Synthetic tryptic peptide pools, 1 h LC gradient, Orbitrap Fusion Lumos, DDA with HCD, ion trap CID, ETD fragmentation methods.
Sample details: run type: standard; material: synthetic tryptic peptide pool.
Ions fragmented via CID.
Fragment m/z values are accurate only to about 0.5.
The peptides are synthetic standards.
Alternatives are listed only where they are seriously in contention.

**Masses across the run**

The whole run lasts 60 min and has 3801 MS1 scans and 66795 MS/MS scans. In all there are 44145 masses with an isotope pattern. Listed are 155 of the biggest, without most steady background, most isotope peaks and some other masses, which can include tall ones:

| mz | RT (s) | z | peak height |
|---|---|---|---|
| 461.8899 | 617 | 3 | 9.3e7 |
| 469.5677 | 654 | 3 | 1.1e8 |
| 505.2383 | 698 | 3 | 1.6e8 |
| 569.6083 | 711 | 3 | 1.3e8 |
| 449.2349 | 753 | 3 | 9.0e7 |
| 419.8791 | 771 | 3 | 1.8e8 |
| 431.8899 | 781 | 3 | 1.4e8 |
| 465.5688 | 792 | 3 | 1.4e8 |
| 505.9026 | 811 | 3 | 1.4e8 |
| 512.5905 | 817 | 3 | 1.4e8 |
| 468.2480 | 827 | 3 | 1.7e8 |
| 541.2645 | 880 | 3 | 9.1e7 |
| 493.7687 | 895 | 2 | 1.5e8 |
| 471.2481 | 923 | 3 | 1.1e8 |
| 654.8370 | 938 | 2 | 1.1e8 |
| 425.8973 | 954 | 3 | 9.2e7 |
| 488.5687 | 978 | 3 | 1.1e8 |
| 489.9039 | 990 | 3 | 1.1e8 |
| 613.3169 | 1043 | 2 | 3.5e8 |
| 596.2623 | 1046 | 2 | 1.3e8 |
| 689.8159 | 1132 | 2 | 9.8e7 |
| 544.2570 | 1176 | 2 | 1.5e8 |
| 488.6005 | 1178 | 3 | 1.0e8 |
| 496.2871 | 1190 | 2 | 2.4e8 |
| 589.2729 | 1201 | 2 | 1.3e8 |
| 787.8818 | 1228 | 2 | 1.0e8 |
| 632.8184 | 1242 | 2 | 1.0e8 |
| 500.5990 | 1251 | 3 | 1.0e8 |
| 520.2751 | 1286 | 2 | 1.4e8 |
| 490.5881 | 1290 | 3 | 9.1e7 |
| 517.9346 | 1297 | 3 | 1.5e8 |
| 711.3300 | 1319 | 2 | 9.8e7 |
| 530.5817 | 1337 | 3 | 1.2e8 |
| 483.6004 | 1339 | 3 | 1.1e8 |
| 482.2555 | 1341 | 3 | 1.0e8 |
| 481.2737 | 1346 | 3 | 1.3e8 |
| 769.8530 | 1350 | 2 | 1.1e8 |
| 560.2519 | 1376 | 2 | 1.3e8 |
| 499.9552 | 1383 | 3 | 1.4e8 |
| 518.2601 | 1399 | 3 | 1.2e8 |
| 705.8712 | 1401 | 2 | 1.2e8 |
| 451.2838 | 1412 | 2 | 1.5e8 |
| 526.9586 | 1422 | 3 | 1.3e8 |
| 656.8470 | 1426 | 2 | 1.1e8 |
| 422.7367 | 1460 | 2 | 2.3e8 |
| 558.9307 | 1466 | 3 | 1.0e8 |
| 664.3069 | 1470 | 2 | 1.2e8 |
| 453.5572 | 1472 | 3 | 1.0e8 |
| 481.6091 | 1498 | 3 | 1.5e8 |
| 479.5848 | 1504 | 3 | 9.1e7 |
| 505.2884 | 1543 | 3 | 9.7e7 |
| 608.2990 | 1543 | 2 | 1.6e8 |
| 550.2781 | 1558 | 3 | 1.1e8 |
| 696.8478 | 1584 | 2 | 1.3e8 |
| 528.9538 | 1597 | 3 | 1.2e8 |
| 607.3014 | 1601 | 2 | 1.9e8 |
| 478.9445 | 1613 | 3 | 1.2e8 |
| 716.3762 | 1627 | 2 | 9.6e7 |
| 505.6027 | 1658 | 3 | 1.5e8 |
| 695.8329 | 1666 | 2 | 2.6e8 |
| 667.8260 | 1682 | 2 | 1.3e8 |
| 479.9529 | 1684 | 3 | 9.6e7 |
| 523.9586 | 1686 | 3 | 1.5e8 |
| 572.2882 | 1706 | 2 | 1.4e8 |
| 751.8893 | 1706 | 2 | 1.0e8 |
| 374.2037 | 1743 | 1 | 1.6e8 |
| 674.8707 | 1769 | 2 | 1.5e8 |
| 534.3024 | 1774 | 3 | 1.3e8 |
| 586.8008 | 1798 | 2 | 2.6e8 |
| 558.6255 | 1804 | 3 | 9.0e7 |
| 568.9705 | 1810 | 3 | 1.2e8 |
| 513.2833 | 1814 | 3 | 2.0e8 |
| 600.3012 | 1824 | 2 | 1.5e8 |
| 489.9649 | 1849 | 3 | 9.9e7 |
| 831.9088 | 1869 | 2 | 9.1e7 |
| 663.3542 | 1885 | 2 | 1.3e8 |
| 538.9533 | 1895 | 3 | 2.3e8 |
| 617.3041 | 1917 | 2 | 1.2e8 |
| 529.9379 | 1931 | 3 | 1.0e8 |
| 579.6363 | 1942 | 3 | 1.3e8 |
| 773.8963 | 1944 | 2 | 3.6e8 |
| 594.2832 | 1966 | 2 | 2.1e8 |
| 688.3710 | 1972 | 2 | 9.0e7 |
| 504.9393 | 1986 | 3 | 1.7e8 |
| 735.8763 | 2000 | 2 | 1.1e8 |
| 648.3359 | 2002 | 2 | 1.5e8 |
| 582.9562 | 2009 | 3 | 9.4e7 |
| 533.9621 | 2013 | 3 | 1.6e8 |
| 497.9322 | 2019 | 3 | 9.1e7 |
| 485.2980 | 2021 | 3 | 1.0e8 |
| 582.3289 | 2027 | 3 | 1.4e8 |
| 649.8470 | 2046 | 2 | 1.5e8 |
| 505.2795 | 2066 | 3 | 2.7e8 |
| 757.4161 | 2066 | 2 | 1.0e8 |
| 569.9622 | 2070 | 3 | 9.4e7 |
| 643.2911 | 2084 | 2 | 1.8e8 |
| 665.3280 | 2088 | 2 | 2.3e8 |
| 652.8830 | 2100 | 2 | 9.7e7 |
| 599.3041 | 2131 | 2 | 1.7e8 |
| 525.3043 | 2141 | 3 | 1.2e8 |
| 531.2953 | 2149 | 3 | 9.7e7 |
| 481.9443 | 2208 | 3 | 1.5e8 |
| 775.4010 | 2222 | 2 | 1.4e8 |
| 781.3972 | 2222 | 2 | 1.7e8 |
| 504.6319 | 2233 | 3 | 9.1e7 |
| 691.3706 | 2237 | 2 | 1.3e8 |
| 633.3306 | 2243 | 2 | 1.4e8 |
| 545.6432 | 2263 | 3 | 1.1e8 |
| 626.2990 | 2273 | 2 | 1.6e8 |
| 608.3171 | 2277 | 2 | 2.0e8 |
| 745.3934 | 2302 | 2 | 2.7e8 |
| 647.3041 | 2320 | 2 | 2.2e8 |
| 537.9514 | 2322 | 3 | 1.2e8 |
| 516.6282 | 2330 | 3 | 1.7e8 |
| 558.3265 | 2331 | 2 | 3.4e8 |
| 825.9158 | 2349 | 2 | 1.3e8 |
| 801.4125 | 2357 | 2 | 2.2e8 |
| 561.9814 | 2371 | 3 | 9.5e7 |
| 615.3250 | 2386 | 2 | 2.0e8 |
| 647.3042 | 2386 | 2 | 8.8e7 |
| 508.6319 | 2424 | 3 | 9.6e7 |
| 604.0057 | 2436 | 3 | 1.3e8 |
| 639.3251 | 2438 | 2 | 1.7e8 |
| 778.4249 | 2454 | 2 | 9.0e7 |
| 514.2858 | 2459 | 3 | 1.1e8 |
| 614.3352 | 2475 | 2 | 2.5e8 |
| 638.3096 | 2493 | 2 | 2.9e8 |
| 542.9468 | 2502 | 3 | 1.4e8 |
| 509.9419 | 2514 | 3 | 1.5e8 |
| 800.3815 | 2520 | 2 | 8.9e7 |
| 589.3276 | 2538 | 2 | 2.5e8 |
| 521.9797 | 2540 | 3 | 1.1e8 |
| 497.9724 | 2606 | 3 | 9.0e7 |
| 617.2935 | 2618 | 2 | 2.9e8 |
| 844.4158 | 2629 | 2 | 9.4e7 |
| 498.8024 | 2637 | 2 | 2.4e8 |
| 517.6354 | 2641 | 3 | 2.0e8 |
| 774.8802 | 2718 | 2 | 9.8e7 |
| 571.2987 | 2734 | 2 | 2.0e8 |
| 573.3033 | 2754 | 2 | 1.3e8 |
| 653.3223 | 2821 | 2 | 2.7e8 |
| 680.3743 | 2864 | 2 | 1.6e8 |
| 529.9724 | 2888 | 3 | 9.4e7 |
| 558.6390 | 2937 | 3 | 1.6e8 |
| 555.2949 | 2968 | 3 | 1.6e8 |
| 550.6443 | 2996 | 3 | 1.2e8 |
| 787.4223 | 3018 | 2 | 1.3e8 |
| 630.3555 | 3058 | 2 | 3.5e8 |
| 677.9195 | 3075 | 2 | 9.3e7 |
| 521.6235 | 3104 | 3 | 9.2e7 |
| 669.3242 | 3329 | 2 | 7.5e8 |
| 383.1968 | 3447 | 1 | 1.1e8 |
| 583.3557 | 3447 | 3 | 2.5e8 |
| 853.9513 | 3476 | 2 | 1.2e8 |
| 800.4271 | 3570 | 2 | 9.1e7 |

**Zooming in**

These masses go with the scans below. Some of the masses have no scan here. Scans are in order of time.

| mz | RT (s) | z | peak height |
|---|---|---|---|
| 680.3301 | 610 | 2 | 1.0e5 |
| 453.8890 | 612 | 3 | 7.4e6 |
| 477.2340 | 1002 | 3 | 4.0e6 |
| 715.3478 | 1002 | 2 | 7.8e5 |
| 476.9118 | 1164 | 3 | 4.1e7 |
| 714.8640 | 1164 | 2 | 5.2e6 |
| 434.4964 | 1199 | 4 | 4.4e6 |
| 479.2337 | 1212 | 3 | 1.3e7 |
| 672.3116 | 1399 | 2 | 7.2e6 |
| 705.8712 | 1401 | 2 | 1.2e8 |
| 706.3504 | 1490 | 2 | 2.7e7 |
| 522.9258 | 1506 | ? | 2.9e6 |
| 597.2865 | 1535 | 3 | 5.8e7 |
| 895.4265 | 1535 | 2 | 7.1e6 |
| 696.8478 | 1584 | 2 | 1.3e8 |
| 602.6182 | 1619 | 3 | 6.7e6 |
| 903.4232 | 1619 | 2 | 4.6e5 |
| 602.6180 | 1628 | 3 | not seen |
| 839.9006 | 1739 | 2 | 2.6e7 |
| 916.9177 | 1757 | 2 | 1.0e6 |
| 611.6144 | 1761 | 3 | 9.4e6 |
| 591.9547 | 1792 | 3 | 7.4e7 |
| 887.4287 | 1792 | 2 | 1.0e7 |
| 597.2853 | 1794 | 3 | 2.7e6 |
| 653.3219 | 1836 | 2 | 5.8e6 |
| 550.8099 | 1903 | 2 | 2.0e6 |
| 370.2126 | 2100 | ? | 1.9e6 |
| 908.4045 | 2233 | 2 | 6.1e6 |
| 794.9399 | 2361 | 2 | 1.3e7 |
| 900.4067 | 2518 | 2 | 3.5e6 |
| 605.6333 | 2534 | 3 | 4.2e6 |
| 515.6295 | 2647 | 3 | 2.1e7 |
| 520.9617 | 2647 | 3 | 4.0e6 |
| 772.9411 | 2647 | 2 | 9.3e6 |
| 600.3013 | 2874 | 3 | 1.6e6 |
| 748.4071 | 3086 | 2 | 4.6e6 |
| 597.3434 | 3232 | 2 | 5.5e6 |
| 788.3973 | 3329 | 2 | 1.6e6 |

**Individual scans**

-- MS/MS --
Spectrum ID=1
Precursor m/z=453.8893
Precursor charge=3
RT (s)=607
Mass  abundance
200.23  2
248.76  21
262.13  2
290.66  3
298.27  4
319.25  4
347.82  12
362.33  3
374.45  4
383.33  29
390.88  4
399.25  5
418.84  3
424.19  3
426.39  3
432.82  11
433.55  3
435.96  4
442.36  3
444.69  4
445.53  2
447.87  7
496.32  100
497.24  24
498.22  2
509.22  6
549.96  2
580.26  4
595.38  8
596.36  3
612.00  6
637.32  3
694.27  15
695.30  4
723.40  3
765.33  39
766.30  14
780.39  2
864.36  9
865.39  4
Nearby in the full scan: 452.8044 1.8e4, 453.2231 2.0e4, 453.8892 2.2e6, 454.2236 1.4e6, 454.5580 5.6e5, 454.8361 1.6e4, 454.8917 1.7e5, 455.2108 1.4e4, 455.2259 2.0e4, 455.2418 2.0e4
Likeliest peptide: HGEGQAGGAVPHSR
Reliability: high
Fragment matches: 262.13 [y2] | 399.25 [y3] | 200.23 [y3²⁺] | 496.32 [y4] | 248.76 [y4²⁺] | 595.38 [y5] | 298.27 [y5²⁺] | 723.40 [y7] | 362.33 [y7²⁺] | 780.39 [y8] | 390.88 [y8²⁺] | 426.39 [y9²⁺] | 612.00 [y13²⁺] | 509.22 [b5] | 580.26 [b6] | 290.66 [b6²⁺] | 637.32 [b7] | 319.25 [b7²⁺] | 694.27 [b8] | 347.82 [b8²⁺] | 765.33 [b9] | 383.33 [b9²⁺] | 864.36 [b10] | 432.82 [b10²⁺] | 549.96 [b12²⁺] | 497.24 [y4 13C] | 596.36 [y5 13C] | 695.30 [b8 13C] | 766.30 [b9 13C] | 865.39 [b10 13C]

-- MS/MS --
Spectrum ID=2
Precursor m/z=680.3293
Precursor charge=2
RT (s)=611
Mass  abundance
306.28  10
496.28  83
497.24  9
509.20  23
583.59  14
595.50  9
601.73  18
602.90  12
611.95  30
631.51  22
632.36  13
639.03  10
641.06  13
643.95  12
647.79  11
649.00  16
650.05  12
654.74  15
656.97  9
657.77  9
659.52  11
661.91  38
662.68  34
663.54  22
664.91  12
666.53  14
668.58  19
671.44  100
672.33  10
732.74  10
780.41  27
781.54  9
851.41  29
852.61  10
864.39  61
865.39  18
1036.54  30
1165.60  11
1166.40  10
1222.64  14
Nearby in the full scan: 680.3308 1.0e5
The same neutral mass as scan 1, at another charge and at about the same time. The peaks in common include that scan's b5, b10, y4, y8 and y13²⁺.
Likeliest peptide: HGEGQAGGAVPHSR
Reliability: high
Fragment matches: 496.28 [y4] | 780.41 [y8] | 851.41 [y9] | 1036.54 [y11] | 1165.60 [y12] | 583.59 [y12²⁺] | 1222.64 [y13] | 611.95 [y13²⁺] | 509.20 [b5] | 864.39 [b10] | 671.44 [precursor-H2O²⁺] | 497.24 [y4 13C] | 781.54 [y8 13C] | 852.61 [y9 13C] | 865.39 [b10 13C] | 1166.40 [y12 13C]

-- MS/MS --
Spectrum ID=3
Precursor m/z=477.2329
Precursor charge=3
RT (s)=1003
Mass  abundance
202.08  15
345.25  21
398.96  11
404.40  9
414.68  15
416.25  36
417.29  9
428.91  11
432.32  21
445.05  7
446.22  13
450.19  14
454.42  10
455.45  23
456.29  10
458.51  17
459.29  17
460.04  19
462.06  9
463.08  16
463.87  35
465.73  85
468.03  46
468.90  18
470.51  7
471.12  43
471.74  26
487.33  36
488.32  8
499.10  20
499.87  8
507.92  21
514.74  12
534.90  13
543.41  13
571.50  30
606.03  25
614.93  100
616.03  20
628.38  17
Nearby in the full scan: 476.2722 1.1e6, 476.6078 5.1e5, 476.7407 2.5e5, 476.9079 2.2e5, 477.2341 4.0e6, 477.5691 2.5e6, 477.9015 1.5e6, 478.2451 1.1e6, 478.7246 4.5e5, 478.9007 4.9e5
Likeliest peptide: SNSLHM[Oxidation]QEAAGIR
Reliability: high
Fragment matches: 345.25 [y3] | 416.25 [y4] | 487.33 [y5] | 446.22 [y8²⁺] | 514.74 [y9²⁺] | 571.50 [y10²⁺] | 614.93 [y11²⁺] | 202.08 [b2] | 507.92 [b9²⁺] | 543.41 [b10²⁺] | 628.38 [b12²⁺] | 417.29 [y4 13C] | 488.32 [y5 13C]

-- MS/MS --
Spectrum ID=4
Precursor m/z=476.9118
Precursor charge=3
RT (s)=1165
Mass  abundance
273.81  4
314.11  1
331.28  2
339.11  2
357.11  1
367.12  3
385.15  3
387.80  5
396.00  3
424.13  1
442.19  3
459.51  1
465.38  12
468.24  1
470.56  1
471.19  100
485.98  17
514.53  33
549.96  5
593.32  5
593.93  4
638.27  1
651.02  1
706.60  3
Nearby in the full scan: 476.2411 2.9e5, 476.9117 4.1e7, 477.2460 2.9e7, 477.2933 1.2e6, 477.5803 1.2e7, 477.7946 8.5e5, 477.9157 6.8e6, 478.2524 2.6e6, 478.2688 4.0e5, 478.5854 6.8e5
Likeliest peptide: QDSAGPVLDGARSR
Reliability: high
Fragment matches: 273.81 [y5²⁺] | 387.80 [y7²⁺] | 485.98 [y9²⁺] | 514.53 [y10²⁺] | 549.96 [y11²⁺] | 367.12 [y11³⁺] | 593.32 [y12²⁺] | 396.00 [y12³⁺]

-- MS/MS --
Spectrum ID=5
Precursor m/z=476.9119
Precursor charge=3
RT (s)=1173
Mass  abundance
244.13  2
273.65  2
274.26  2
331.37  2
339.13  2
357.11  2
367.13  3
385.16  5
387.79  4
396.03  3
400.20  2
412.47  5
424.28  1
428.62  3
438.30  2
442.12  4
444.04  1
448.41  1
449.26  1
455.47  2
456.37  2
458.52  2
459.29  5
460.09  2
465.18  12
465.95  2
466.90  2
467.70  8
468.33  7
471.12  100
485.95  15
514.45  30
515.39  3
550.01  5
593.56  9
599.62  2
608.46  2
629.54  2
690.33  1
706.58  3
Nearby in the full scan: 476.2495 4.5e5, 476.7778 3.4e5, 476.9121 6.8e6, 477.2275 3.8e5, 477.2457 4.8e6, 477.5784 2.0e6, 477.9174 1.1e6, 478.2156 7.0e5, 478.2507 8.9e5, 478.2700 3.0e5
The same precursor as scan 4 and at about the same time. Recurring here: that scan's y7²⁺, y9²⁺, y10²⁺, y11²⁺ and y12²⁺.
Likeliest peptide: QDSAGPVLDGARSR
Reliability: fairly high
Fragment matches: 387.79 [y7²⁺] | 485.95 [y9²⁺] | 514.45 [y10²⁺] | 550.01 [y11²⁺] | 593.56 [y12²⁺] | 459.29 [b5]

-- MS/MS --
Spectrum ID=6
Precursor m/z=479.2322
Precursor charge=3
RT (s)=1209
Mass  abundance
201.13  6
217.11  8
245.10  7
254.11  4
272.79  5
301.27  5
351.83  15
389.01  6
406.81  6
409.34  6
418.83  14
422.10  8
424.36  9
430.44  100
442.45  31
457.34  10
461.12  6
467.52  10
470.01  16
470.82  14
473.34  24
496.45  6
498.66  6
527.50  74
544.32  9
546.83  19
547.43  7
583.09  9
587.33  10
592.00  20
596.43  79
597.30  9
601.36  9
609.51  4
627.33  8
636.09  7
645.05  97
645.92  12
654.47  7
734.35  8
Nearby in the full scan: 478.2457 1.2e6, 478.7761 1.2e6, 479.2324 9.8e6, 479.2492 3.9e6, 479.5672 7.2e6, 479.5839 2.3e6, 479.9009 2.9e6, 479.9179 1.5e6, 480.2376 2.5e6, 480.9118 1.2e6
Likeliest peptide: FPVTC[Carbamidomethyl]ETGPGKDK
Reliability: fairly high
Fragment matches: 544.32 [y5] | 272.79 [y5²⁺] | 601.36 [y6] | 301.27 [y6²⁺] | 351.83 [y7²⁺] | 496.45 [y9²⁺] | 546.83 [y10²⁺] | 596.43 [y11²⁺] | 645.05 [y12²⁺] | 430.44 [y12³⁺] | 734.35 [b6] | 409.34 [b7-H2O²⁺] | 217.11 [a2] | 587.33 [b5-H2O or y11-H2O²⁺] | 473.34 [precursor-H2O³⁺]

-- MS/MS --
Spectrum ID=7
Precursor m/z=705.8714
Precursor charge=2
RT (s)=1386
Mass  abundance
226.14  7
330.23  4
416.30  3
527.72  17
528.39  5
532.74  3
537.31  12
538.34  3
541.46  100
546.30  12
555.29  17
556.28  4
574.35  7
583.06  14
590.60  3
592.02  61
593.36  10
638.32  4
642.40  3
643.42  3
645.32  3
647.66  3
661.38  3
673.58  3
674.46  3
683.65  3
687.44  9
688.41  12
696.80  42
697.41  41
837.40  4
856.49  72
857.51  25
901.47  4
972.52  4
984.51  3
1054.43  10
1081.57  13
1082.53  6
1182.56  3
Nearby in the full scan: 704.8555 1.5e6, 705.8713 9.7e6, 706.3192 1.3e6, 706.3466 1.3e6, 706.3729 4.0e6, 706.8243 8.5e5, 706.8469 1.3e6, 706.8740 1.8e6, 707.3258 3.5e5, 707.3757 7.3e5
Likeliest peptide: VETPQPGGASALQR
Reliability: high
Fragment matches: 416.30 [y3] | 574.35 [y5] | 645.32 [y6] | 856.49 [y9] | 984.51 [y10] | 1081.57 [y11] | 541.46 [y11²⁺] | 1182.56 [y12] | 592.02 [y12²⁺] | 330.23 [b3] | 555.29 [b5] | 837.40 [b9] | 583.06 [y12-H2O²⁺] | 537.31 [b5-H2O] | 696.80 [precursor-H2O²⁺] | 857.51 [y9 13C] | 1082.53 [y11 13C]

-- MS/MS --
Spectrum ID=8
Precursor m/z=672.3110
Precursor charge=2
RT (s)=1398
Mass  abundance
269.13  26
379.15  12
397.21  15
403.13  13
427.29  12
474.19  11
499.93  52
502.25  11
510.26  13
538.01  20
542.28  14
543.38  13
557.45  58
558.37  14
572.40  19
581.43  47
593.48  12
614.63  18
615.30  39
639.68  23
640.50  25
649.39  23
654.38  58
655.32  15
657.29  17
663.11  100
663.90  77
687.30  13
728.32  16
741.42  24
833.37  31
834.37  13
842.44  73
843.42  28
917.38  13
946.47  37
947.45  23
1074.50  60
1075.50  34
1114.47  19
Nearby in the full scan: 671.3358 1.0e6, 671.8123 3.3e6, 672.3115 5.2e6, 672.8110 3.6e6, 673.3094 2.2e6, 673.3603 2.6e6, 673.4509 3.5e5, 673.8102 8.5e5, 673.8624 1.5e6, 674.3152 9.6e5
Likeliest peptide: DDDGVTAKDLTGH
Reliability: high
Fragment matches: 427.29 [y4] | 542.28 [y5] | 741.42 [y7] | 842.44 [y8] | 499.93 [y10²⁺] | 557.45 [y11²⁺] | 403.13 [b4] | 502.25 [b5] | 917.38 [b9] | 1114.47 [b11-NH3] | 474.19 [a5] | 663.11 [precursor-H2O²⁺] | 843.42 [y8 13C]

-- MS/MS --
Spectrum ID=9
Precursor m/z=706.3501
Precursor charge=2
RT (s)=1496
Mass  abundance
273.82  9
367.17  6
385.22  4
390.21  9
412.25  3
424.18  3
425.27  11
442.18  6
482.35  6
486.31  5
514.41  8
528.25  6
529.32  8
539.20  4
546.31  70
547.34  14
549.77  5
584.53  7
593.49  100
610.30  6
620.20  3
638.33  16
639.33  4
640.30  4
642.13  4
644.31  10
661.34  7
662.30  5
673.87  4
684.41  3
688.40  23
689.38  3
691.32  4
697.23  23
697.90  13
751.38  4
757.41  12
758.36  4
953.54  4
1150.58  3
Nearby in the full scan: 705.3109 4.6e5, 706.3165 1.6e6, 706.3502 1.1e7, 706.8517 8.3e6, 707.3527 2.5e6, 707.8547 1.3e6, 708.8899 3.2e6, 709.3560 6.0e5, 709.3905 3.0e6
Compared with scan 4, this peptide measures about 17.03 Da lighter. Recurring here: scan 4's y10²⁺, y11²⁺ and y12²⁺.
Likeliest peptide: [Gln->pyro-Glu]-QDSAGPVLDGARSR
Reliability: high
Fragment matches: 546.31 [y5] | 661.34 [y6] | 514.41 [y10²⁺] | 549.77 [y11²⁺] | 593.49 [y12²⁺] | 385.22 [b4] | 442.18 [b5] | 539.20 [b6] | 638.33 [b7] | 751.38 [b8] | 1150.58 [b12] | 528.25 [y5-H2O] | 529.32 [y5-NH3] | 644.31 [y6-NH3] | 757.41 [y7-NH3] | 953.54 [y9-NH3] | 367.17 [b4-H2O] | 424.18 [b5-H2O] | 425.27 [b5-NH3] | 620.20 [b7-H2O] | 697.23 [precursor-H2O²⁺] | 547.34 [y5 13C] | 639.33 [b7 13C] | 758.36 [y7-NH3 13C]

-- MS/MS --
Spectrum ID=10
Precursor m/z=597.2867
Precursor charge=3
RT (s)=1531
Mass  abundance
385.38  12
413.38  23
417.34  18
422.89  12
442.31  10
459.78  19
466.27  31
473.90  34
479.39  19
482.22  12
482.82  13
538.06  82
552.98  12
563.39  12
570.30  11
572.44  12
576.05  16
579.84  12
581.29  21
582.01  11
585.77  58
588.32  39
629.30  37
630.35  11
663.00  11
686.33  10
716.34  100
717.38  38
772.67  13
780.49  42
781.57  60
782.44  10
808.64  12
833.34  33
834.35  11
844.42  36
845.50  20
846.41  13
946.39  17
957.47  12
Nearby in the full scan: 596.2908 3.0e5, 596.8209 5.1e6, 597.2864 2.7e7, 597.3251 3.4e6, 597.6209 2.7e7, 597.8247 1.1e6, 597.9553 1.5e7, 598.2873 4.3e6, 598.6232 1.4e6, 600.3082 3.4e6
Likeliest peptide: VEKEEAM[Oxidation]IQSYYQR
Reliability: high
Fragment matches: 466.27 [y3] | 629.30 [y4] | 716.34 [y5] | 844.42 [y6] | 422.89 [y6²⁺] | 957.47 [y7] | 479.39 [y7²⁺] | 552.98 [y8²⁺] | 588.32 [y9²⁺] | 781.57 [y12²⁺] | 686.33 [b6] | 833.34 [b7] | 417.34 [b7²⁺] | 946.39 [b8] | 473.90 [b8²⁺] | 538.06 [b9²⁺] | 581.29 [b10²⁺] | 663.00 [b11²⁺] | 808.64 [b13²⁺] | 572.44 [b10-H2O²⁺] | 630.35 [y4 13C] | 834.35 [b7 13C] | 845.50 [y6 13C]

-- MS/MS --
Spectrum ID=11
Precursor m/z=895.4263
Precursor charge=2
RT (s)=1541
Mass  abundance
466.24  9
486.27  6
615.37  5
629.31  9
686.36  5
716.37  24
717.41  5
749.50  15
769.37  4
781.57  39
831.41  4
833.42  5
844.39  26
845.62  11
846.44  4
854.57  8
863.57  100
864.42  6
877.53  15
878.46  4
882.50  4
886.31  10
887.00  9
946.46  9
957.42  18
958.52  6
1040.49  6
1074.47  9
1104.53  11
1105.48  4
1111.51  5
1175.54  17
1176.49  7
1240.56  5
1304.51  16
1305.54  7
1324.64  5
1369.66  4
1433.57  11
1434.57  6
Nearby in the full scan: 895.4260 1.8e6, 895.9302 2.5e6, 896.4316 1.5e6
The same neutral mass as scan 10, in a different charge state and at about the same time. Recurring here: that scan's b7, b8, y3, y4, y5, y6, y7 and y12²⁺.
Likeliest peptide: VEKEEAM[Oxidation]IQSYYQR
Reliability: high
Fragment matches: 466.24 [y3] | 629.31 [y4] | 716.37 [y5] | 844.39 [y6] | 957.42 [y7] | 1104.53 [y8] | 1175.54 [y9] | 1304.51 [y10] | 1433.57 [y11] | 781.57 [y12²⁺] | 486.27 [b4] | 615.37 [b5] | 686.36 [b6] | 833.42 [b7] | 946.46 [b8] | 1074.47 [b9] | 1324.64 [b11] | 886.31 [precursor-H2O²⁺] | 958.52 [y7 13C] | 1105.48 [y8 13C] | 1176.49 [y9 13C] | 1305.54 [y10 13C] | 1434.57 [y11 13C]

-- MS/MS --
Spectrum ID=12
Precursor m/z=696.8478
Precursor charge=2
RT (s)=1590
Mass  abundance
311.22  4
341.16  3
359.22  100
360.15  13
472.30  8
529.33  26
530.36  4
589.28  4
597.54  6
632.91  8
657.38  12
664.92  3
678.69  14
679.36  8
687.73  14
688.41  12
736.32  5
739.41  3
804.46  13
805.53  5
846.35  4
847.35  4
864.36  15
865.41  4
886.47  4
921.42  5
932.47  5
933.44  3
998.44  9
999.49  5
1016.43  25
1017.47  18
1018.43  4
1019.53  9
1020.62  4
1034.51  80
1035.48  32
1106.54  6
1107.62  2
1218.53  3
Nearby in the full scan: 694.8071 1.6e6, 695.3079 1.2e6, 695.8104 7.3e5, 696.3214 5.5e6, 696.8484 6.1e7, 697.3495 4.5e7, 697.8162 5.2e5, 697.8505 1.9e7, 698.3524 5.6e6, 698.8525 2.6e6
Likeliest peptide: GAASSSQFQGLPSR
Reliability: high
Fragment matches: 359.22 [y3] | 472.30 [y4] | 529.33 [y5] | 657.38 [y6] | 804.46 [y7] | 932.47 [y8] | 1019.53 [y9] | 1106.54 [y10] | 597.54 [y11²⁺] | 632.91 [y12²⁺] | 589.28 [b7] | 736.32 [b8] | 864.36 [b9] | 921.42 [b10] | 1034.51 [b11] | 1218.53 [b13] | 341.16 [y3-H2O] | 846.35 [b9-H2O] | 1016.43 [b11-H2O] | 687.73 [precursor-H2O²⁺] | 360.15 [y3 13C] | 530.36 [y5 13C] | 805.53 [y7 13C] | 865.41 [b9 13C] | 933.44 [y8 13C] | 1020.62 [y9 13C] | 1035.48 [b11 13C] | 1107.62 [y10 13C]

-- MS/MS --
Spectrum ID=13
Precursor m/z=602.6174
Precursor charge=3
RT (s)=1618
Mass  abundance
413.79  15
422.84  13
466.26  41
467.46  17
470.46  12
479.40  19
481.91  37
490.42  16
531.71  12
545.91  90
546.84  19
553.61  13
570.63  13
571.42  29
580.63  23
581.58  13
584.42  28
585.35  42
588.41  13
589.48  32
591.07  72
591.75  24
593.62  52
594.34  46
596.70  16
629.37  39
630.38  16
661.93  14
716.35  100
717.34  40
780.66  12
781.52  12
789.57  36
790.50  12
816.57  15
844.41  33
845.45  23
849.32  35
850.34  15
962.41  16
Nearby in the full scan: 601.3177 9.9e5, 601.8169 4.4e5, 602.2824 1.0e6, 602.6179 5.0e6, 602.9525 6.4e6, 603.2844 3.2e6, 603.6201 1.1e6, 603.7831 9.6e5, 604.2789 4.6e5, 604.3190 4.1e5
Relative to scan 10, the neutral mass is about 15.99 Da heavier. Recurring here: that scan's y3, y4, y5, y6, y6²⁺ and y7²⁺. Moved by the same mass, divided by the ion's charge: scan 10's b7 to 849.32, b8 to 962.41, b8²⁺ to 481.91, b9²⁺ to 545.91, b10²⁺ to 589.48.
Likeliest peptide: VEKEEAM[Dioxidation]IQSYYQR
Reliability: fairly high
Fragment matches: 466.26 [y3] | 629.37 [y4] | 716.35 [y5] | 844.41 [y6] | 422.84 [y6²⁺] | 479.40 [y7²⁺] | 789.57 [y12²⁺] | 849.32 [b7] | 962.41 [b8] | 481.91 [b8²⁺] | 545.91 [b9²⁺] | 589.48 [b10²⁺] | 816.57 [b13²⁺] | 661.93 [b11-H2O²⁺] | 630.38 [y4 13C] | 717.34 [y5 13C] | 845.45 [y6 13C] | 850.34 [b7 13C]

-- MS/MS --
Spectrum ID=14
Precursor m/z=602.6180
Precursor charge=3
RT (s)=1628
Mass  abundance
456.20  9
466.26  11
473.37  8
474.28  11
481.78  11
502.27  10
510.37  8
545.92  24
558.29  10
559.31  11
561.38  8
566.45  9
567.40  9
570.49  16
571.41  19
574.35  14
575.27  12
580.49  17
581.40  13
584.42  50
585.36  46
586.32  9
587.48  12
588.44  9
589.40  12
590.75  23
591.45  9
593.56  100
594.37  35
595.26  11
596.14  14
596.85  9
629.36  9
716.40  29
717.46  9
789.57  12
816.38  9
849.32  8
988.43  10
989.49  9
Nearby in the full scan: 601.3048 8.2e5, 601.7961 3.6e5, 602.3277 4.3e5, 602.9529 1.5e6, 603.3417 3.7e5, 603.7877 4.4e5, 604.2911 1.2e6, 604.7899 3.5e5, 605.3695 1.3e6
The same precursor as scan 13 and at about the same time. The peaks in common include that scan's b8²⁺, b9²⁺, b10²⁺, b13²⁺, y3, y4, y5 and y12²⁺.
Likeliest peptide: VEKEEAM[Dioxidation]IQSYYQR
Reliability: fairly high
Fragment matches: 466.26 [y3] | 629.36 [y4] | 716.40 [y5] | 789.57 [y12²⁺] | 849.32 [b7] | 481.78 [b8²⁺] | 545.92 [b9²⁺] | 589.40 [b10²⁺] | 816.38 [b13²⁺] | 717.46 [y5 13C]

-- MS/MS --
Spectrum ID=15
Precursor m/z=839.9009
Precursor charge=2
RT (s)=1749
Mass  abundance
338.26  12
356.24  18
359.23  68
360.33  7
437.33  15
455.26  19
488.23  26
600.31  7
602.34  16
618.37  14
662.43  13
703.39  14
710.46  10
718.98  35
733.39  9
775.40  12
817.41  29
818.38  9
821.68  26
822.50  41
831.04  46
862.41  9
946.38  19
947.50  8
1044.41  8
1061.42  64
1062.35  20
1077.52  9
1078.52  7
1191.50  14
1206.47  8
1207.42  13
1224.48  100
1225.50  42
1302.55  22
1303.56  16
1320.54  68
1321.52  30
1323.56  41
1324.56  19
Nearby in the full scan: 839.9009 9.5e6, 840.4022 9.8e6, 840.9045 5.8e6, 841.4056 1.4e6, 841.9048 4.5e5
Likeliest peptide: EIIVYDENTNEPSR
Reliability: high
Fragment matches: 359.23 [y3] | 488.23 [y4] | 602.34 [y5] | 703.39 [y6] | 817.41 [y7] | 946.38 [y8] | 1061.42 [y9] | 1224.48 [y10] | 1323.56 [y11] | 662.43 [y11²⁺] | 718.98 [y12²⁺] | 775.40 [y13²⁺] | 356.24 [b3] | 455.26 [b4] | 618.37 [b5] | 733.39 [b6] | 862.41 [b7] | 1077.52 [b9] | 1191.50 [b10] | 1320.54 [b11] | 1044.41 [y9-NH3] | 1206.47 [y10-H2O] | 1207.42 [y10-NH3] | 338.26 [b3-H2O] | 437.33 [b4-H2O] | 600.31 [b5-H2O] | 1302.55 [b11-H2O] | 831.04 [precursor-H2O²⁺] | 360.33 [y3 13C] | 818.38 [y7 13C] | 947.50 [y8 13C] | 1062.35 [y9 13C] | 1078.52 [b9 13C] | 1225.50 [y10 13C] | 1321.52 [b11 13C] | 1324.56 [y11 13C]

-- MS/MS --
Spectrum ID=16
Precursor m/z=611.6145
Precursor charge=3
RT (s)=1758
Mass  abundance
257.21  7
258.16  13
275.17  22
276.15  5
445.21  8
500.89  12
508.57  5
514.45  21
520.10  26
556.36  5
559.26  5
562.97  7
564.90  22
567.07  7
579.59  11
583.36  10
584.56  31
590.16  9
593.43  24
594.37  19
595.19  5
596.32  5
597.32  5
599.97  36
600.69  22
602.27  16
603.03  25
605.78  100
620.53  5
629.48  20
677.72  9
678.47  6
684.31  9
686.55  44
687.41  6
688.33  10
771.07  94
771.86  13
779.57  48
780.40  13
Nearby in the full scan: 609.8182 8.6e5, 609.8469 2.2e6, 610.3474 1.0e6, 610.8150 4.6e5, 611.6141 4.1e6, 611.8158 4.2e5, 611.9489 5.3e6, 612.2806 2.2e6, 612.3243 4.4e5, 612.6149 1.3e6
Likeliest peptide: QFWNEQSTKFM[Oxidation]DQK
Reliability: high
Fragment matches: 275.17 [y2] | 684.31 [y5] | 500.89 [y8²⁺] | 564.90 [y9²⁺] | 629.48 [y10²⁺] | 686.55 [y11²⁺] | 779.57 [y12²⁺] | 257.21 [y2-H2O] | 445.21 [b3-NH3] | 559.26 [b4-NH3] | 688.33 [b5-NH3] | 258.16 [b2-H2O or y2-NH3] | 520.10 [y12³⁺ or y4-NH3] | 605.78 [precursor-H2O³⁺]

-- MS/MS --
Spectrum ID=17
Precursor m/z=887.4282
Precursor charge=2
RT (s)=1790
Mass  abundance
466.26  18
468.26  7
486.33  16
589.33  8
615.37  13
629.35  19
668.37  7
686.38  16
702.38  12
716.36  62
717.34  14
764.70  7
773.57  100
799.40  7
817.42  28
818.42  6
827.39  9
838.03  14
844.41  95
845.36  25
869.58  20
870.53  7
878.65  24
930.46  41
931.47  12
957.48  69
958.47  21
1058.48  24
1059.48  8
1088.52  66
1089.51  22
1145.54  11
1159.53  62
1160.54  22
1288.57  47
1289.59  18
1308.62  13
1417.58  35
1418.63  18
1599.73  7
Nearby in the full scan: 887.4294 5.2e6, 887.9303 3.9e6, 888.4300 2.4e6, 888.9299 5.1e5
Compared with scan 11, this peptide measures about 16.00 Da lighter. Shared peaks include scan 11's b4, b5, b6, y3, y4, y5, y6 and y7. Moved by the same mass: that scan's b7 to 817.42, b8 to 930.46, b9 to 1058.48, b11 to 1308.62, y8 to 1088.52.
Likeliest peptide: VEKEEAMIQSYYQR
Reliability: high
Fragment matches: 466.26 [y3] | 629.35 [y4] | 716.36 [y5] | 844.41 [y6] | 957.48 [y7] | 1088.52 [y8] | 1159.53 [y9] | 1288.57 [y10] | 1417.58 [y11] | 773.57 [y12²⁺] | 838.03 [y13²⁺] | 486.33 [b4] | 615.37 [b5] | 686.38 [b6] | 817.42 [b7] | 930.46 [b8] | 1058.48 [b9] | 1145.54 [b10] | 1308.62 [b11] | 1599.73 [b13] | 827.39 [y6-NH3] | 468.26 [b4-H2O] | 668.37 [b6-H2O] | 799.40 [b7-H2O] | 878.65 [precursor-H2O²⁺] | 717.34 [y5 13C] | 818.42 [b7 13C] | 845.36 [y6 13C] | 931.47 [b8 13C] | 958.47 [y7 13C] | 1059.48 [b9 13C] | 1089.51 [y8 13C] | 1160.54 [y9 13C] | 1289.59 [y10 13C] | 1418.63 [y11 13C]

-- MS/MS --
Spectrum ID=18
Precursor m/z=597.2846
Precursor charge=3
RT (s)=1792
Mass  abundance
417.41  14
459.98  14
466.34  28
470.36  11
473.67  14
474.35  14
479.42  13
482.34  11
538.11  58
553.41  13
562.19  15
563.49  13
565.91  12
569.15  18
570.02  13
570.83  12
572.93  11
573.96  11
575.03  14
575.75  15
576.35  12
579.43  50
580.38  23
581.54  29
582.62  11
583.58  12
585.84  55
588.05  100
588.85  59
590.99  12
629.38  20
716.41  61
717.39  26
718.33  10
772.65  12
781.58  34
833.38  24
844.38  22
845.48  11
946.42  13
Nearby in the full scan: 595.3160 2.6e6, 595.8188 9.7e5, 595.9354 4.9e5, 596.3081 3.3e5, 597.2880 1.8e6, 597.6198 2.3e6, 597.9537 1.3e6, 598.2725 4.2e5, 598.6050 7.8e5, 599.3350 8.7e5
Same neutral mass as scan 11, at another charge, but 4 min later. Shared peaks include that scan's b7, b8, y3, y4, y5, y6 and y12²⁺.
Likeliest peptide: VEKEEAM[Oxidation]IQSYYQR
Reliability: high
Fragment matches: 466.34 [y3] | 629.38 [y4] | 716.41 [y5] | 844.38 [y6] | 479.42 [y7²⁺] | 588.05 [y9²⁺] | 781.58 [y12²⁺] | 833.38 [b7] | 417.41 [b7²⁺] | 946.42 [b8] | 538.11 [b9²⁺] | 581.54 [b10²⁺] | 845.48 [y6 13C]

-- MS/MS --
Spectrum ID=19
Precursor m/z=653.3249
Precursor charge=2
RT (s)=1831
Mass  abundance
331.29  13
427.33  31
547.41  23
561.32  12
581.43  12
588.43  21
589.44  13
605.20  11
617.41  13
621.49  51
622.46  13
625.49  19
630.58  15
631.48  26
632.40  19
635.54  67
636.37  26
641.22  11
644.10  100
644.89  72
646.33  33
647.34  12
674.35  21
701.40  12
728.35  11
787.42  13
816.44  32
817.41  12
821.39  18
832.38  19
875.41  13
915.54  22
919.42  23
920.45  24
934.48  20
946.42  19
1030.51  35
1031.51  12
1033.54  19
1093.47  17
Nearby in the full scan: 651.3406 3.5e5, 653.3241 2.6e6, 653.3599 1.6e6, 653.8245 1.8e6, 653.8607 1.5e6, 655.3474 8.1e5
Likeliest peptide: M[Oxidation]QDVDLSLGSPK
Reliability: high
Fragment matches: 331.29 [y3] | 588.43 [y6] | 701.40 [y7] | 816.44 [y8] | 915.54 [y9] | 1030.51 [y10] | 605.20 [b5] | 787.42 [b7-H2O] | 644.10 [precursor-H2O²⁺] | 817.41 [y8 13C] | 1031.51 [y10 13C]

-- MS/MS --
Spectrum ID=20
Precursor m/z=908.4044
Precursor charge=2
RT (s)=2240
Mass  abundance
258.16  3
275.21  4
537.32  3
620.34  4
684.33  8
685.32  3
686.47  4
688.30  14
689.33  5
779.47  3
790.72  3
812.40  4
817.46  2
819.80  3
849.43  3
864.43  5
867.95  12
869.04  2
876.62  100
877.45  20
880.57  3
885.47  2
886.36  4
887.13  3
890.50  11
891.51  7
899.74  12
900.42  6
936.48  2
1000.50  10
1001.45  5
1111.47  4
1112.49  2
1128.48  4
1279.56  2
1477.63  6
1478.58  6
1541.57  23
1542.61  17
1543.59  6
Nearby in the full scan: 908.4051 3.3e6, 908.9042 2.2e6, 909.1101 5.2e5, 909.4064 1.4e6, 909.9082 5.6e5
Compared with scan 16, this peptide measures about 17.03 Da lighter. The peaks in common include scan 16's y2, y5, y11²⁺ and y12²⁺.
Likeliest peptide: [Gln->pyro-Glu]-QFWNEQSTKFM[Oxidation]DQK
Reliability: high
Fragment matches: 275.21 [y2] | 537.32 [y4] | 684.33 [y5] | 812.40 [y6] | 1000.50 [y8] | 1128.48 [y9] | 686.47 [y11²⁺] | 779.47 [y12²⁺] | 688.30 [b5] | 1279.56 [b10] | 1541.57 [b12] | 258.16 [y2-NH3] | 1111.47 [y9-NH3] | 620.34 [y10-H2O²⁺] | 885.47 [b7-H2O] | 886.36 [b7-NH3] | 899.74 [precursor-H2O²⁺] | 685.32 [y5 13C] | 689.33 [b5 13C] | 1001.45 [y8 13C] | 1112.49 [y9-NH3 13C] | 1542.61 [b12 13C]

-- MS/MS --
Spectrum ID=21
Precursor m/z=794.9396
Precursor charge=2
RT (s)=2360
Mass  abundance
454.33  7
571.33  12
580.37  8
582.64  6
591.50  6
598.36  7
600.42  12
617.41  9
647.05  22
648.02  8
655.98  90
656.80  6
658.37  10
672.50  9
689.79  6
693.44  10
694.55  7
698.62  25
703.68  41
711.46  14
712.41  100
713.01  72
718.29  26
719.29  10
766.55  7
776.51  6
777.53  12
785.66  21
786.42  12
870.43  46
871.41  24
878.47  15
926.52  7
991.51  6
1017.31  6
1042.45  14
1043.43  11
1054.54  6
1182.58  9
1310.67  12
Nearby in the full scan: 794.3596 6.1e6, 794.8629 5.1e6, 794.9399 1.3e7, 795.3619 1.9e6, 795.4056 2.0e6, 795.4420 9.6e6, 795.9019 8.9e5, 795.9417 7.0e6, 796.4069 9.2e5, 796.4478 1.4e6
Likeliest peptide: ELQQVISQQKQIF
Reliability: high
Fragment matches: 878.47 [y7] | 991.51 [y8] | 598.36 [b5] | 711.46 [b6] | 926.52 [b8] | 1054.54 [b9] | 1182.58 [b10] | 1310.67 [b11] | 655.98 [b11²⁺] | 712.41 [b12²⁺] | 580.37 [b5-H2O] | 693.44 [b6-H2O]

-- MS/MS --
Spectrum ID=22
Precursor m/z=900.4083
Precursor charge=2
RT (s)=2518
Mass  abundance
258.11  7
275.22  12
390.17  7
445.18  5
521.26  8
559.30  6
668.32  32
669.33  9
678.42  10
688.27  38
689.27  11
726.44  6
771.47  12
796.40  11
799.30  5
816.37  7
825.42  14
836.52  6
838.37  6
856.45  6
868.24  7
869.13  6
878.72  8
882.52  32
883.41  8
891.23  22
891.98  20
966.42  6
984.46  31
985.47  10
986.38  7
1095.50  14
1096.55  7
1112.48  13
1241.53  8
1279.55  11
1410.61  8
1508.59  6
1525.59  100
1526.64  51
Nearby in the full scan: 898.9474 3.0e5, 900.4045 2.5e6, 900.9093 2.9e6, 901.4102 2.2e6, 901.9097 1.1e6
Relative to scan 20, this peptide measures about 15.99 Da lighter. Recurring here: that scan's b5, b10 and y2. Moved by the same mass: scan 20's b12 to 1525.59, y4 to 521.26, y5 to 668.32, y6 to 796.40, y8 to 984.46.
Likeliest peptide: [Gln->pyro-Glu]-QFWNEQSTKFMDQK
Reliability: high
Fragment matches: 275.22 [y2] | 390.17 [y3] | 521.26 [y4] | 668.32 [y5] | 796.40 [y6] | 984.46 [y8] | 1112.48 [y9] | 1241.53 [y10] | 678.42 [y11²⁺] | 771.47 [y12²⁺] | 445.18 [b3] | 559.30 [b4] | 688.27 [b5] | 816.37 [b6] | 1279.55 [b10] | 1410.61 [b11] | 1525.59 [b12] | 258.11 [y2-NH3] | 966.42 [y8-H2O] | 1095.50 [y9-NH3] | 799.30 [b6-NH3] | 1508.59 [b12-NH3] | 891.23 [precursor-H2O²⁺] | 669.33 [y5 13C] | 689.27 [b5 13C] | 985.47 [y8 13C] | 1096.55 [y9-NH3 13C] | 1526.64 [b12 13C]

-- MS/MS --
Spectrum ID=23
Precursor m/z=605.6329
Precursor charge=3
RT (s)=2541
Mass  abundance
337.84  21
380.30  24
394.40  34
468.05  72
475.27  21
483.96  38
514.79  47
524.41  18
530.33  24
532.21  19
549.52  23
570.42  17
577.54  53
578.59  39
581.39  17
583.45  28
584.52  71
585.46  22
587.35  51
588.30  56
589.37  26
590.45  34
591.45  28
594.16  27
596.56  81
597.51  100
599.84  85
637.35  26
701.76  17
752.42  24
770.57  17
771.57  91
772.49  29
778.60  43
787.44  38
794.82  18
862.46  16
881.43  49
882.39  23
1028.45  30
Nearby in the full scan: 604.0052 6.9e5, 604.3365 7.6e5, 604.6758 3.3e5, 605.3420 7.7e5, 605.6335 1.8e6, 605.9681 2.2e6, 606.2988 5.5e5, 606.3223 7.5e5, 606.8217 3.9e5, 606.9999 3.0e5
Likeliest peptide: C[Carbamidomethyl]IRFPLM[Oxidation]EDTFIEK
Reliability: high
Fragment matches: 637.35 [y5] | 752.42 [y6] | 881.43 [y7] | 1028.45 [y8] | 514.79 [y8²⁺] | 771.57 [y12²⁺] | 337.84 [b5²⁺] | 787.44 [b6] | 394.40 [b6²⁺] | 468.05 [b7²⁺] | 532.21 [b8²⁺] | 770.57 [b12²⁺] | 599.84 [precursor-H2O³⁺] | 882.39 [y7 13C]

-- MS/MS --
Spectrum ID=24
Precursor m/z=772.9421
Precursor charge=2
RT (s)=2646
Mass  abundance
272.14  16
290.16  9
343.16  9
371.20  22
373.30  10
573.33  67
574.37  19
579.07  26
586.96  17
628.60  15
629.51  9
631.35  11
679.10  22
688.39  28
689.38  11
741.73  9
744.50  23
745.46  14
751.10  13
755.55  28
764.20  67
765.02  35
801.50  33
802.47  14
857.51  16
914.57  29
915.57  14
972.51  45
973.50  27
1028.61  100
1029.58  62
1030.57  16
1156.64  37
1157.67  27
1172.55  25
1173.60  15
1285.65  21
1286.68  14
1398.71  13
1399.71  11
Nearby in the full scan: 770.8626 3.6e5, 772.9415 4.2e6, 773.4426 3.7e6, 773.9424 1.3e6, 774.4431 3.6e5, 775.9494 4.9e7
Likeliest peptide: GMTVKNLIDAEIIK
Reliability: high
Fragment matches: 373.30 [y3] | 573.33 [y5] | 688.39 [y6] | 801.50 [y7] | 914.57 [y8] | 1028.61 [y9] | 1156.64 [y10] | 579.07 [y10²⁺] | 628.60 [y11²⁺] | 679.10 [y12²⁺] | 290.16 [b3] | 631.35 [b6] | 857.51 [b8] | 972.51 [b9] | 1172.55 [b11] | 586.96 [b11²⁺] | 1285.65 [b12] | 1398.71 [b13] | 272.14 [b3-H2O] | 371.20 [b4-H2O] | 744.50 [b7 or y13²⁺] | 764.20 [precursor-H2O²⁺] | 574.37 [y5 13C] | 689.38 [y6 13C] | 802.47 [y7 13C] | 915.57 [y8 13C] | 973.50 [b9 13C] | 1029.58 [y9 13C] | 1157.67 [y10 13C] | 1173.60 [b11 13C] | 1286.68 [b12 13C] | 1399.71 [b13 13C]

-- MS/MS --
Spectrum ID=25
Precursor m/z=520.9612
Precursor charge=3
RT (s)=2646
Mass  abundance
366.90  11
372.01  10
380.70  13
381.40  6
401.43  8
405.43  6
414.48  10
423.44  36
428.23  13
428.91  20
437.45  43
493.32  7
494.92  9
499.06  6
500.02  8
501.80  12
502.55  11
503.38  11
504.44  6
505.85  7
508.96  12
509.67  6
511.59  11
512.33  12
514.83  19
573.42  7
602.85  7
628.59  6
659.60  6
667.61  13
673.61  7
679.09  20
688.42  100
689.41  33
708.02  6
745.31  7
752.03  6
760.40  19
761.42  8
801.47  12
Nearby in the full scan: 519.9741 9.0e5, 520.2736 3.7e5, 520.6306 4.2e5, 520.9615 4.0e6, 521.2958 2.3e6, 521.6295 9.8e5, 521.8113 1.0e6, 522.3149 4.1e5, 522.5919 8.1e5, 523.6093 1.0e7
Against scan 24, the neutral mass is about 15.99 Da heavier. Recurring here: that scan's y5, y6, y7, y11²⁺ and y12²⁺.
Likeliest peptide: GM[Oxidation]TVKNLIDAEIIK
Reliability: high
Fragment matches: 573.42 [y5] | 688.42 [y6] | 801.47 [y7] | 401.43 [y7²⁺] | 514.83 [y9²⁺] | 628.59 [y11²⁺] | 679.09 [y12²⁺] | 760.40 [b7] | 380.70 [b7²⁺] | 437.45 [b8²⁺] | 494.92 [b9²⁺] | 708.02 [b13²⁺] | 428.23 [b8-H2O²⁺] | 689.41 [y6 13C] | 761.42 [b7 13C]

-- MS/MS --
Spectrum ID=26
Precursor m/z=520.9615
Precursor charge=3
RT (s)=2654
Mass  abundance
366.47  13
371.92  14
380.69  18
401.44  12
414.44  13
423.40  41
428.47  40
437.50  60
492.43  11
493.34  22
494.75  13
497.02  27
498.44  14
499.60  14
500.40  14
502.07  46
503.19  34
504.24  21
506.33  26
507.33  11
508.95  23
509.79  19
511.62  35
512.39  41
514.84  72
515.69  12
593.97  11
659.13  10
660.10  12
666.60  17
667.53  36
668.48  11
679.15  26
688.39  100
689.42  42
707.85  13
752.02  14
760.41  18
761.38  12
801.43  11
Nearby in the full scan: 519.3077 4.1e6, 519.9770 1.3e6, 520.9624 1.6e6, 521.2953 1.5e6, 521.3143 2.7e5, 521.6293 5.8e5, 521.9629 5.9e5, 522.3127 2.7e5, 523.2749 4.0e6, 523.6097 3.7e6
Same precursor as scan 25 and at about the same time. Shared peaks include scan 25's b8²⁺, b9²⁺, b13²⁺, y6, y7, y7²⁺, y9²⁺ and y12²⁺.
Likeliest peptide: GM[Oxidation]TVKNLIDAEIIK
Reliability: high
Fragment matches: 688.39 [y6] | 801.43 [y7] | 401.44 [y7²⁺] | 514.84 [y9²⁺] | 679.15 [y12²⁺] | 760.41 [b7] | 380.69 [b7²⁺] | 437.50 [b8²⁺] | 494.75 [b9²⁺] | 707.85 [b13²⁺] | 502.07 [y13³⁺ or y4] | 689.42 [y6 13C]

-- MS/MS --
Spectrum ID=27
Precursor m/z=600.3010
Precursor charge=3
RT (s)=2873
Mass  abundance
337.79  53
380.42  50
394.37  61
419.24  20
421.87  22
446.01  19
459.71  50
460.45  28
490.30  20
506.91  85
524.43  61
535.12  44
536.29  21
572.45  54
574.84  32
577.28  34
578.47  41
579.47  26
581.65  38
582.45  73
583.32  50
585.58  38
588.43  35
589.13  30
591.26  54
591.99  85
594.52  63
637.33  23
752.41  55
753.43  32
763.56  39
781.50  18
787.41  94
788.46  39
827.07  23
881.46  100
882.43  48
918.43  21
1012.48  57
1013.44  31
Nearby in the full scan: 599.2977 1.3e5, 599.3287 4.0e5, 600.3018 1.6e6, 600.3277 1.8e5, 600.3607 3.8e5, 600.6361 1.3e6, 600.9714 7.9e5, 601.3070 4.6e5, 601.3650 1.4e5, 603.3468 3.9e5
Against scan 23, this peptide measures about 16.00 Da lighter. The peaks in common include scan 23's b5²⁺, b6, b6²⁺, y5, y6 and y7. Moved by the same mass, divided by the ion's charge: that scan's b7²⁺ to 459.71, b8²⁺ to 524.43, y8 to 1012.48, y8²⁺ to 506.91, y12²⁺ to 763.56.
Likeliest peptide: C[Carbamidomethyl]IRFPLMEDTFIEK
Reliability: high
Fragment matches: 536.29 [y4] | 637.33 [y5] | 752.41 [y6] | 881.46 [y7] | 1012.48 [y8] | 506.91 [y8²⁺] | 763.56 [y12²⁺] | 577.28 [b4] | 337.79 [b5²⁺] | 787.41 [b6] | 394.37 [b6²⁺] | 918.43 [b7] | 459.71 [b7²⁺] | 524.43 [b8²⁺] | 581.65 [b9²⁺] | 827.07 [b13²⁺] | 594.52 [precursor-H2O³⁺] | 753.43 [y6 13C] | 788.46 [b6 13C] | 882.43 [y7 13C] | 1013.44 [y8 13C]

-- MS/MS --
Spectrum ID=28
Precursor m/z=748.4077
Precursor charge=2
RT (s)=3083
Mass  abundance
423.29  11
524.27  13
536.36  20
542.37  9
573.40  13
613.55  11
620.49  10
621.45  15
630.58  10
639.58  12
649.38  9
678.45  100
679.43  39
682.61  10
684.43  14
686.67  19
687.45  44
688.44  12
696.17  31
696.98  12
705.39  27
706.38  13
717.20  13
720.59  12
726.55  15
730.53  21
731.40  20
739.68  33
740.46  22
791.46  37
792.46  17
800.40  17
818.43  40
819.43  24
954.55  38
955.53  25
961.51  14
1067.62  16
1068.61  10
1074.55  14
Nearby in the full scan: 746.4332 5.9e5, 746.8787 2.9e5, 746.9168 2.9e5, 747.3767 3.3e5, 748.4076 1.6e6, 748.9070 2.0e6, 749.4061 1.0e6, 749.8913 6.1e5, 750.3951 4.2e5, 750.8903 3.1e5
Likeliest peptide: EIGELYLPKFSIS
Reliability: high
Fragment matches: 678.45 [y6] | 791.46 [y7] | 954.55 [y8] | 1067.62 [y9] | 542.37 [b5] | 705.39 [b6] | 818.43 [b7] | 696.17 [b12²⁺] | 524.27 [b5-H2O] | 800.40 [b7-H2O] | 739.68 [precursor-H2O²⁺] | 679.43 [y6 13C] | 706.38 [b6 13C] | 792.46 [y7 13C] | 819.43 [b7 13C] | 955.53 [y8 13C] | 1068.61 [y9 13C]

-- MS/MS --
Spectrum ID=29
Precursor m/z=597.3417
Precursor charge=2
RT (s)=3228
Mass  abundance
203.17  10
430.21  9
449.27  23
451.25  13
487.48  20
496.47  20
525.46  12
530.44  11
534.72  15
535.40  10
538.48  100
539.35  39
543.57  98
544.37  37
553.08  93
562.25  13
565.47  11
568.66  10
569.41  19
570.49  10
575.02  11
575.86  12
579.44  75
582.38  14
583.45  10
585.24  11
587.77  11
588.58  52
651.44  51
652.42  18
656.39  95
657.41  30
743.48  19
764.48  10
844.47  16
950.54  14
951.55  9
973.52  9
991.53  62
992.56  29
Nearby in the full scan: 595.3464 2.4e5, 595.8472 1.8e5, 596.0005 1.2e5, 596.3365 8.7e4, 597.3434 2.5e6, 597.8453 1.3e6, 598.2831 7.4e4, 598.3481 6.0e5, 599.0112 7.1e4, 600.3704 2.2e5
Likeliest peptide: DKVSILSTFLA
Reliability: high
Fragment matches: 203.17 [y2] | 451.25 [y4] | 538.48 [y5] | 651.44 [y6] | 764.48 [y7] | 950.54 [y9] | 430.21 [b4] | 656.39 [b6] | 743.48 [b7] | 844.47 [b8] | 991.53 [b9] | 496.47 [b9²⁺] | 553.08 [b10²⁺] | 973.52 [b9-H2O] | 588.58 [precursor-H2O²⁺] | 539.35 [y5 13C] | 652.42 [y6 13C] | 657.41 [b6 13C] | 951.55 [y9 13C] | 992.56 [b9 13C]

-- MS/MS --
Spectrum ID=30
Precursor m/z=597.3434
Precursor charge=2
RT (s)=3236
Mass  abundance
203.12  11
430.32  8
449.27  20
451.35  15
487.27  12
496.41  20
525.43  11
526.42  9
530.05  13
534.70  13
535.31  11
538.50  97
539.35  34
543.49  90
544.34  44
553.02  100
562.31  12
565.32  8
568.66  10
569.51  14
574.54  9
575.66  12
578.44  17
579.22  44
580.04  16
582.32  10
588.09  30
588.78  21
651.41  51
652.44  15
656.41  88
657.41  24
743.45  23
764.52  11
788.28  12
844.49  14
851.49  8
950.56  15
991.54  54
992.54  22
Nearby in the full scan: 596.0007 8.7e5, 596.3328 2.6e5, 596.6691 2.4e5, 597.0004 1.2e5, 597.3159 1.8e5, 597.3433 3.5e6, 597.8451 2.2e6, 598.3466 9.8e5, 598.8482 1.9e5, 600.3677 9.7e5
Same precursor as scan 29 and at about the same time. Shared peaks include that scan's b9²⁺, b10²⁺, y2, y4, y5, y6, y7 and y9.
Likeliest peptide: DKVSILSTFLA
Reliability: high
Fragment matches: 203.12 [y2] | 451.35 [y4] | 538.50 [y5] | 651.41 [y6] | 764.52 [y7] | 851.49 [y8] | 950.56 [y9] | 430.32 [b4] | 543.49 [b5] | 656.41 [b6] | 743.45 [b7] | 844.49 [b8] | 991.54 [b9] | 496.41 [b9²⁺] | 553.02 [b10²⁺] | 539.35 [y5 13C] | 544.34 [b5 13C] | 652.44 [y6 13C] | 657.41 [b6 13C] | 992.54 [b9 13C]

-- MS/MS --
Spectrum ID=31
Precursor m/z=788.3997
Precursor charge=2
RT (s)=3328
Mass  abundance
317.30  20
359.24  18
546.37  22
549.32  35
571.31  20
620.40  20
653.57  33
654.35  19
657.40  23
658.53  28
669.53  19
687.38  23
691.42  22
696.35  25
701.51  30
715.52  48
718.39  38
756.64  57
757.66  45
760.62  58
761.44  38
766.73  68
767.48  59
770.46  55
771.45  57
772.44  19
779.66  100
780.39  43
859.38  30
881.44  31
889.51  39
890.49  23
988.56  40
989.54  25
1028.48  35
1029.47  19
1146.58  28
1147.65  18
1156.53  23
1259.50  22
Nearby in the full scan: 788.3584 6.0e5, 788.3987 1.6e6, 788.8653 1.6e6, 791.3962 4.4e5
Likeliest peptide: DWQSAVEC[Carbamidomethyl]IAVLGK
Reliability: fairly high
Fragment matches: 317.30 [y3] | 760.62 [y7] | 889.51 [y8] | 988.56 [y9] | 1146.58 [y11] | 687.38 [b6] | 1259.50 [b11] | 571.31 [b5-NH3] | 779.66 [precursor-H2O²⁺] | 890.49 [y8 13C] | 989.54 [y9 13C] | 1147.65 [y11 13C]

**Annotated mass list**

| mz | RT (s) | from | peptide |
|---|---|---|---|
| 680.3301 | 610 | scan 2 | HGEGQAGGAVPHSR |
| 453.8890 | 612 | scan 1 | HGEGQAGGAVPHSR |
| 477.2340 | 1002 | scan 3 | SNSLHM[Oxidation]QEAAGIR |
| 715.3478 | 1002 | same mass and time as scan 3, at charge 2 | SNSLHM[Oxidation]QEAAGIR |
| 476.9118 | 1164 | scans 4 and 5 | QDSAGPVLDGARSR |
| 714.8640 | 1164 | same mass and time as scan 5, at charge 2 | QDSAGPVLDGARSR |
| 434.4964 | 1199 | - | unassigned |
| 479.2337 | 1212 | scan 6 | FPVTC[Carbamidomethyl]ETGPGKDK |
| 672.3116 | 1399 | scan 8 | DDDGVTAKDLTGH |
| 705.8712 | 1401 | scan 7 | VETPQPGGASALQR |
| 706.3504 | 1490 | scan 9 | [Gln->pyro-Glu]-QDSAGPVLDGARSR |
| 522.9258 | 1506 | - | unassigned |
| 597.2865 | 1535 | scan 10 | VEKEEAM[Oxidation]IQSYYQR |
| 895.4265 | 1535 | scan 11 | VEKEEAM[Oxidation]IQSYYQR |
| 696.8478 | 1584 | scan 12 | GAASSSQFQGLPSR |
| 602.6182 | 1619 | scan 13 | VEKEEAM[Dioxidation]IQSYYQR |
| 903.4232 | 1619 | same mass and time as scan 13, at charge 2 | VEKEEAM[Dioxidation]IQSYYQR |
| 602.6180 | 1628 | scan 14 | VEKEEAM[Dioxidation]IQSYYQR |
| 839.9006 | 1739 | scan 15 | EIIVYDENTNEPSR |
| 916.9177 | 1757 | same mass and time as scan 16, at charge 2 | QFWNEQSTKFM[Oxidation]DQK |
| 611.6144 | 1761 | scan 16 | QFWNEQSTKFM[Oxidation]DQK |
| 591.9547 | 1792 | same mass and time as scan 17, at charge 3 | VEKEEAMIQSYYQR |
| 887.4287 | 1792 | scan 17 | VEKEEAMIQSYYQR |
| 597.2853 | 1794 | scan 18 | VEKEEAM[Oxidation]IQSYYQR |
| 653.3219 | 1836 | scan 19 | M[Oxidation]QDVDLSLGSPK |
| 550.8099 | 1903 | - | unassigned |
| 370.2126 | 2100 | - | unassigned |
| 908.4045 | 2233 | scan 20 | [Gln->pyro-Glu]-QFWNEQSTKFM[Oxidation]DQK |
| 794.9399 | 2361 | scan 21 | ELQQVISQQKQIF |
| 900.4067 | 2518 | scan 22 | [Gln->pyro-Glu]-QFWNEQSTKFMDQK |
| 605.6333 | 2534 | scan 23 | C[Carbamidomethyl]IRFPLM[Oxidation]EDTFIEK |
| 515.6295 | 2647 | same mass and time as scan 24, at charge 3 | GMTVKNLIDAEIIK |
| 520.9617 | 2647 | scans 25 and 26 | GM[Oxidation]TVKNLIDAEIIK |
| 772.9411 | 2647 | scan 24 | GMTVKNLIDAEIIK |
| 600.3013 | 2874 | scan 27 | C[Carbamidomethyl]IRFPLMEDTFIEK |
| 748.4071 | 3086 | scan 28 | EIGELYLPKFSIS |
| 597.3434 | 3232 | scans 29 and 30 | DKVSILSTFLA |
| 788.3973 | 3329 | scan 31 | DWQSAVEC[Carbamidomethyl]IAVLGK |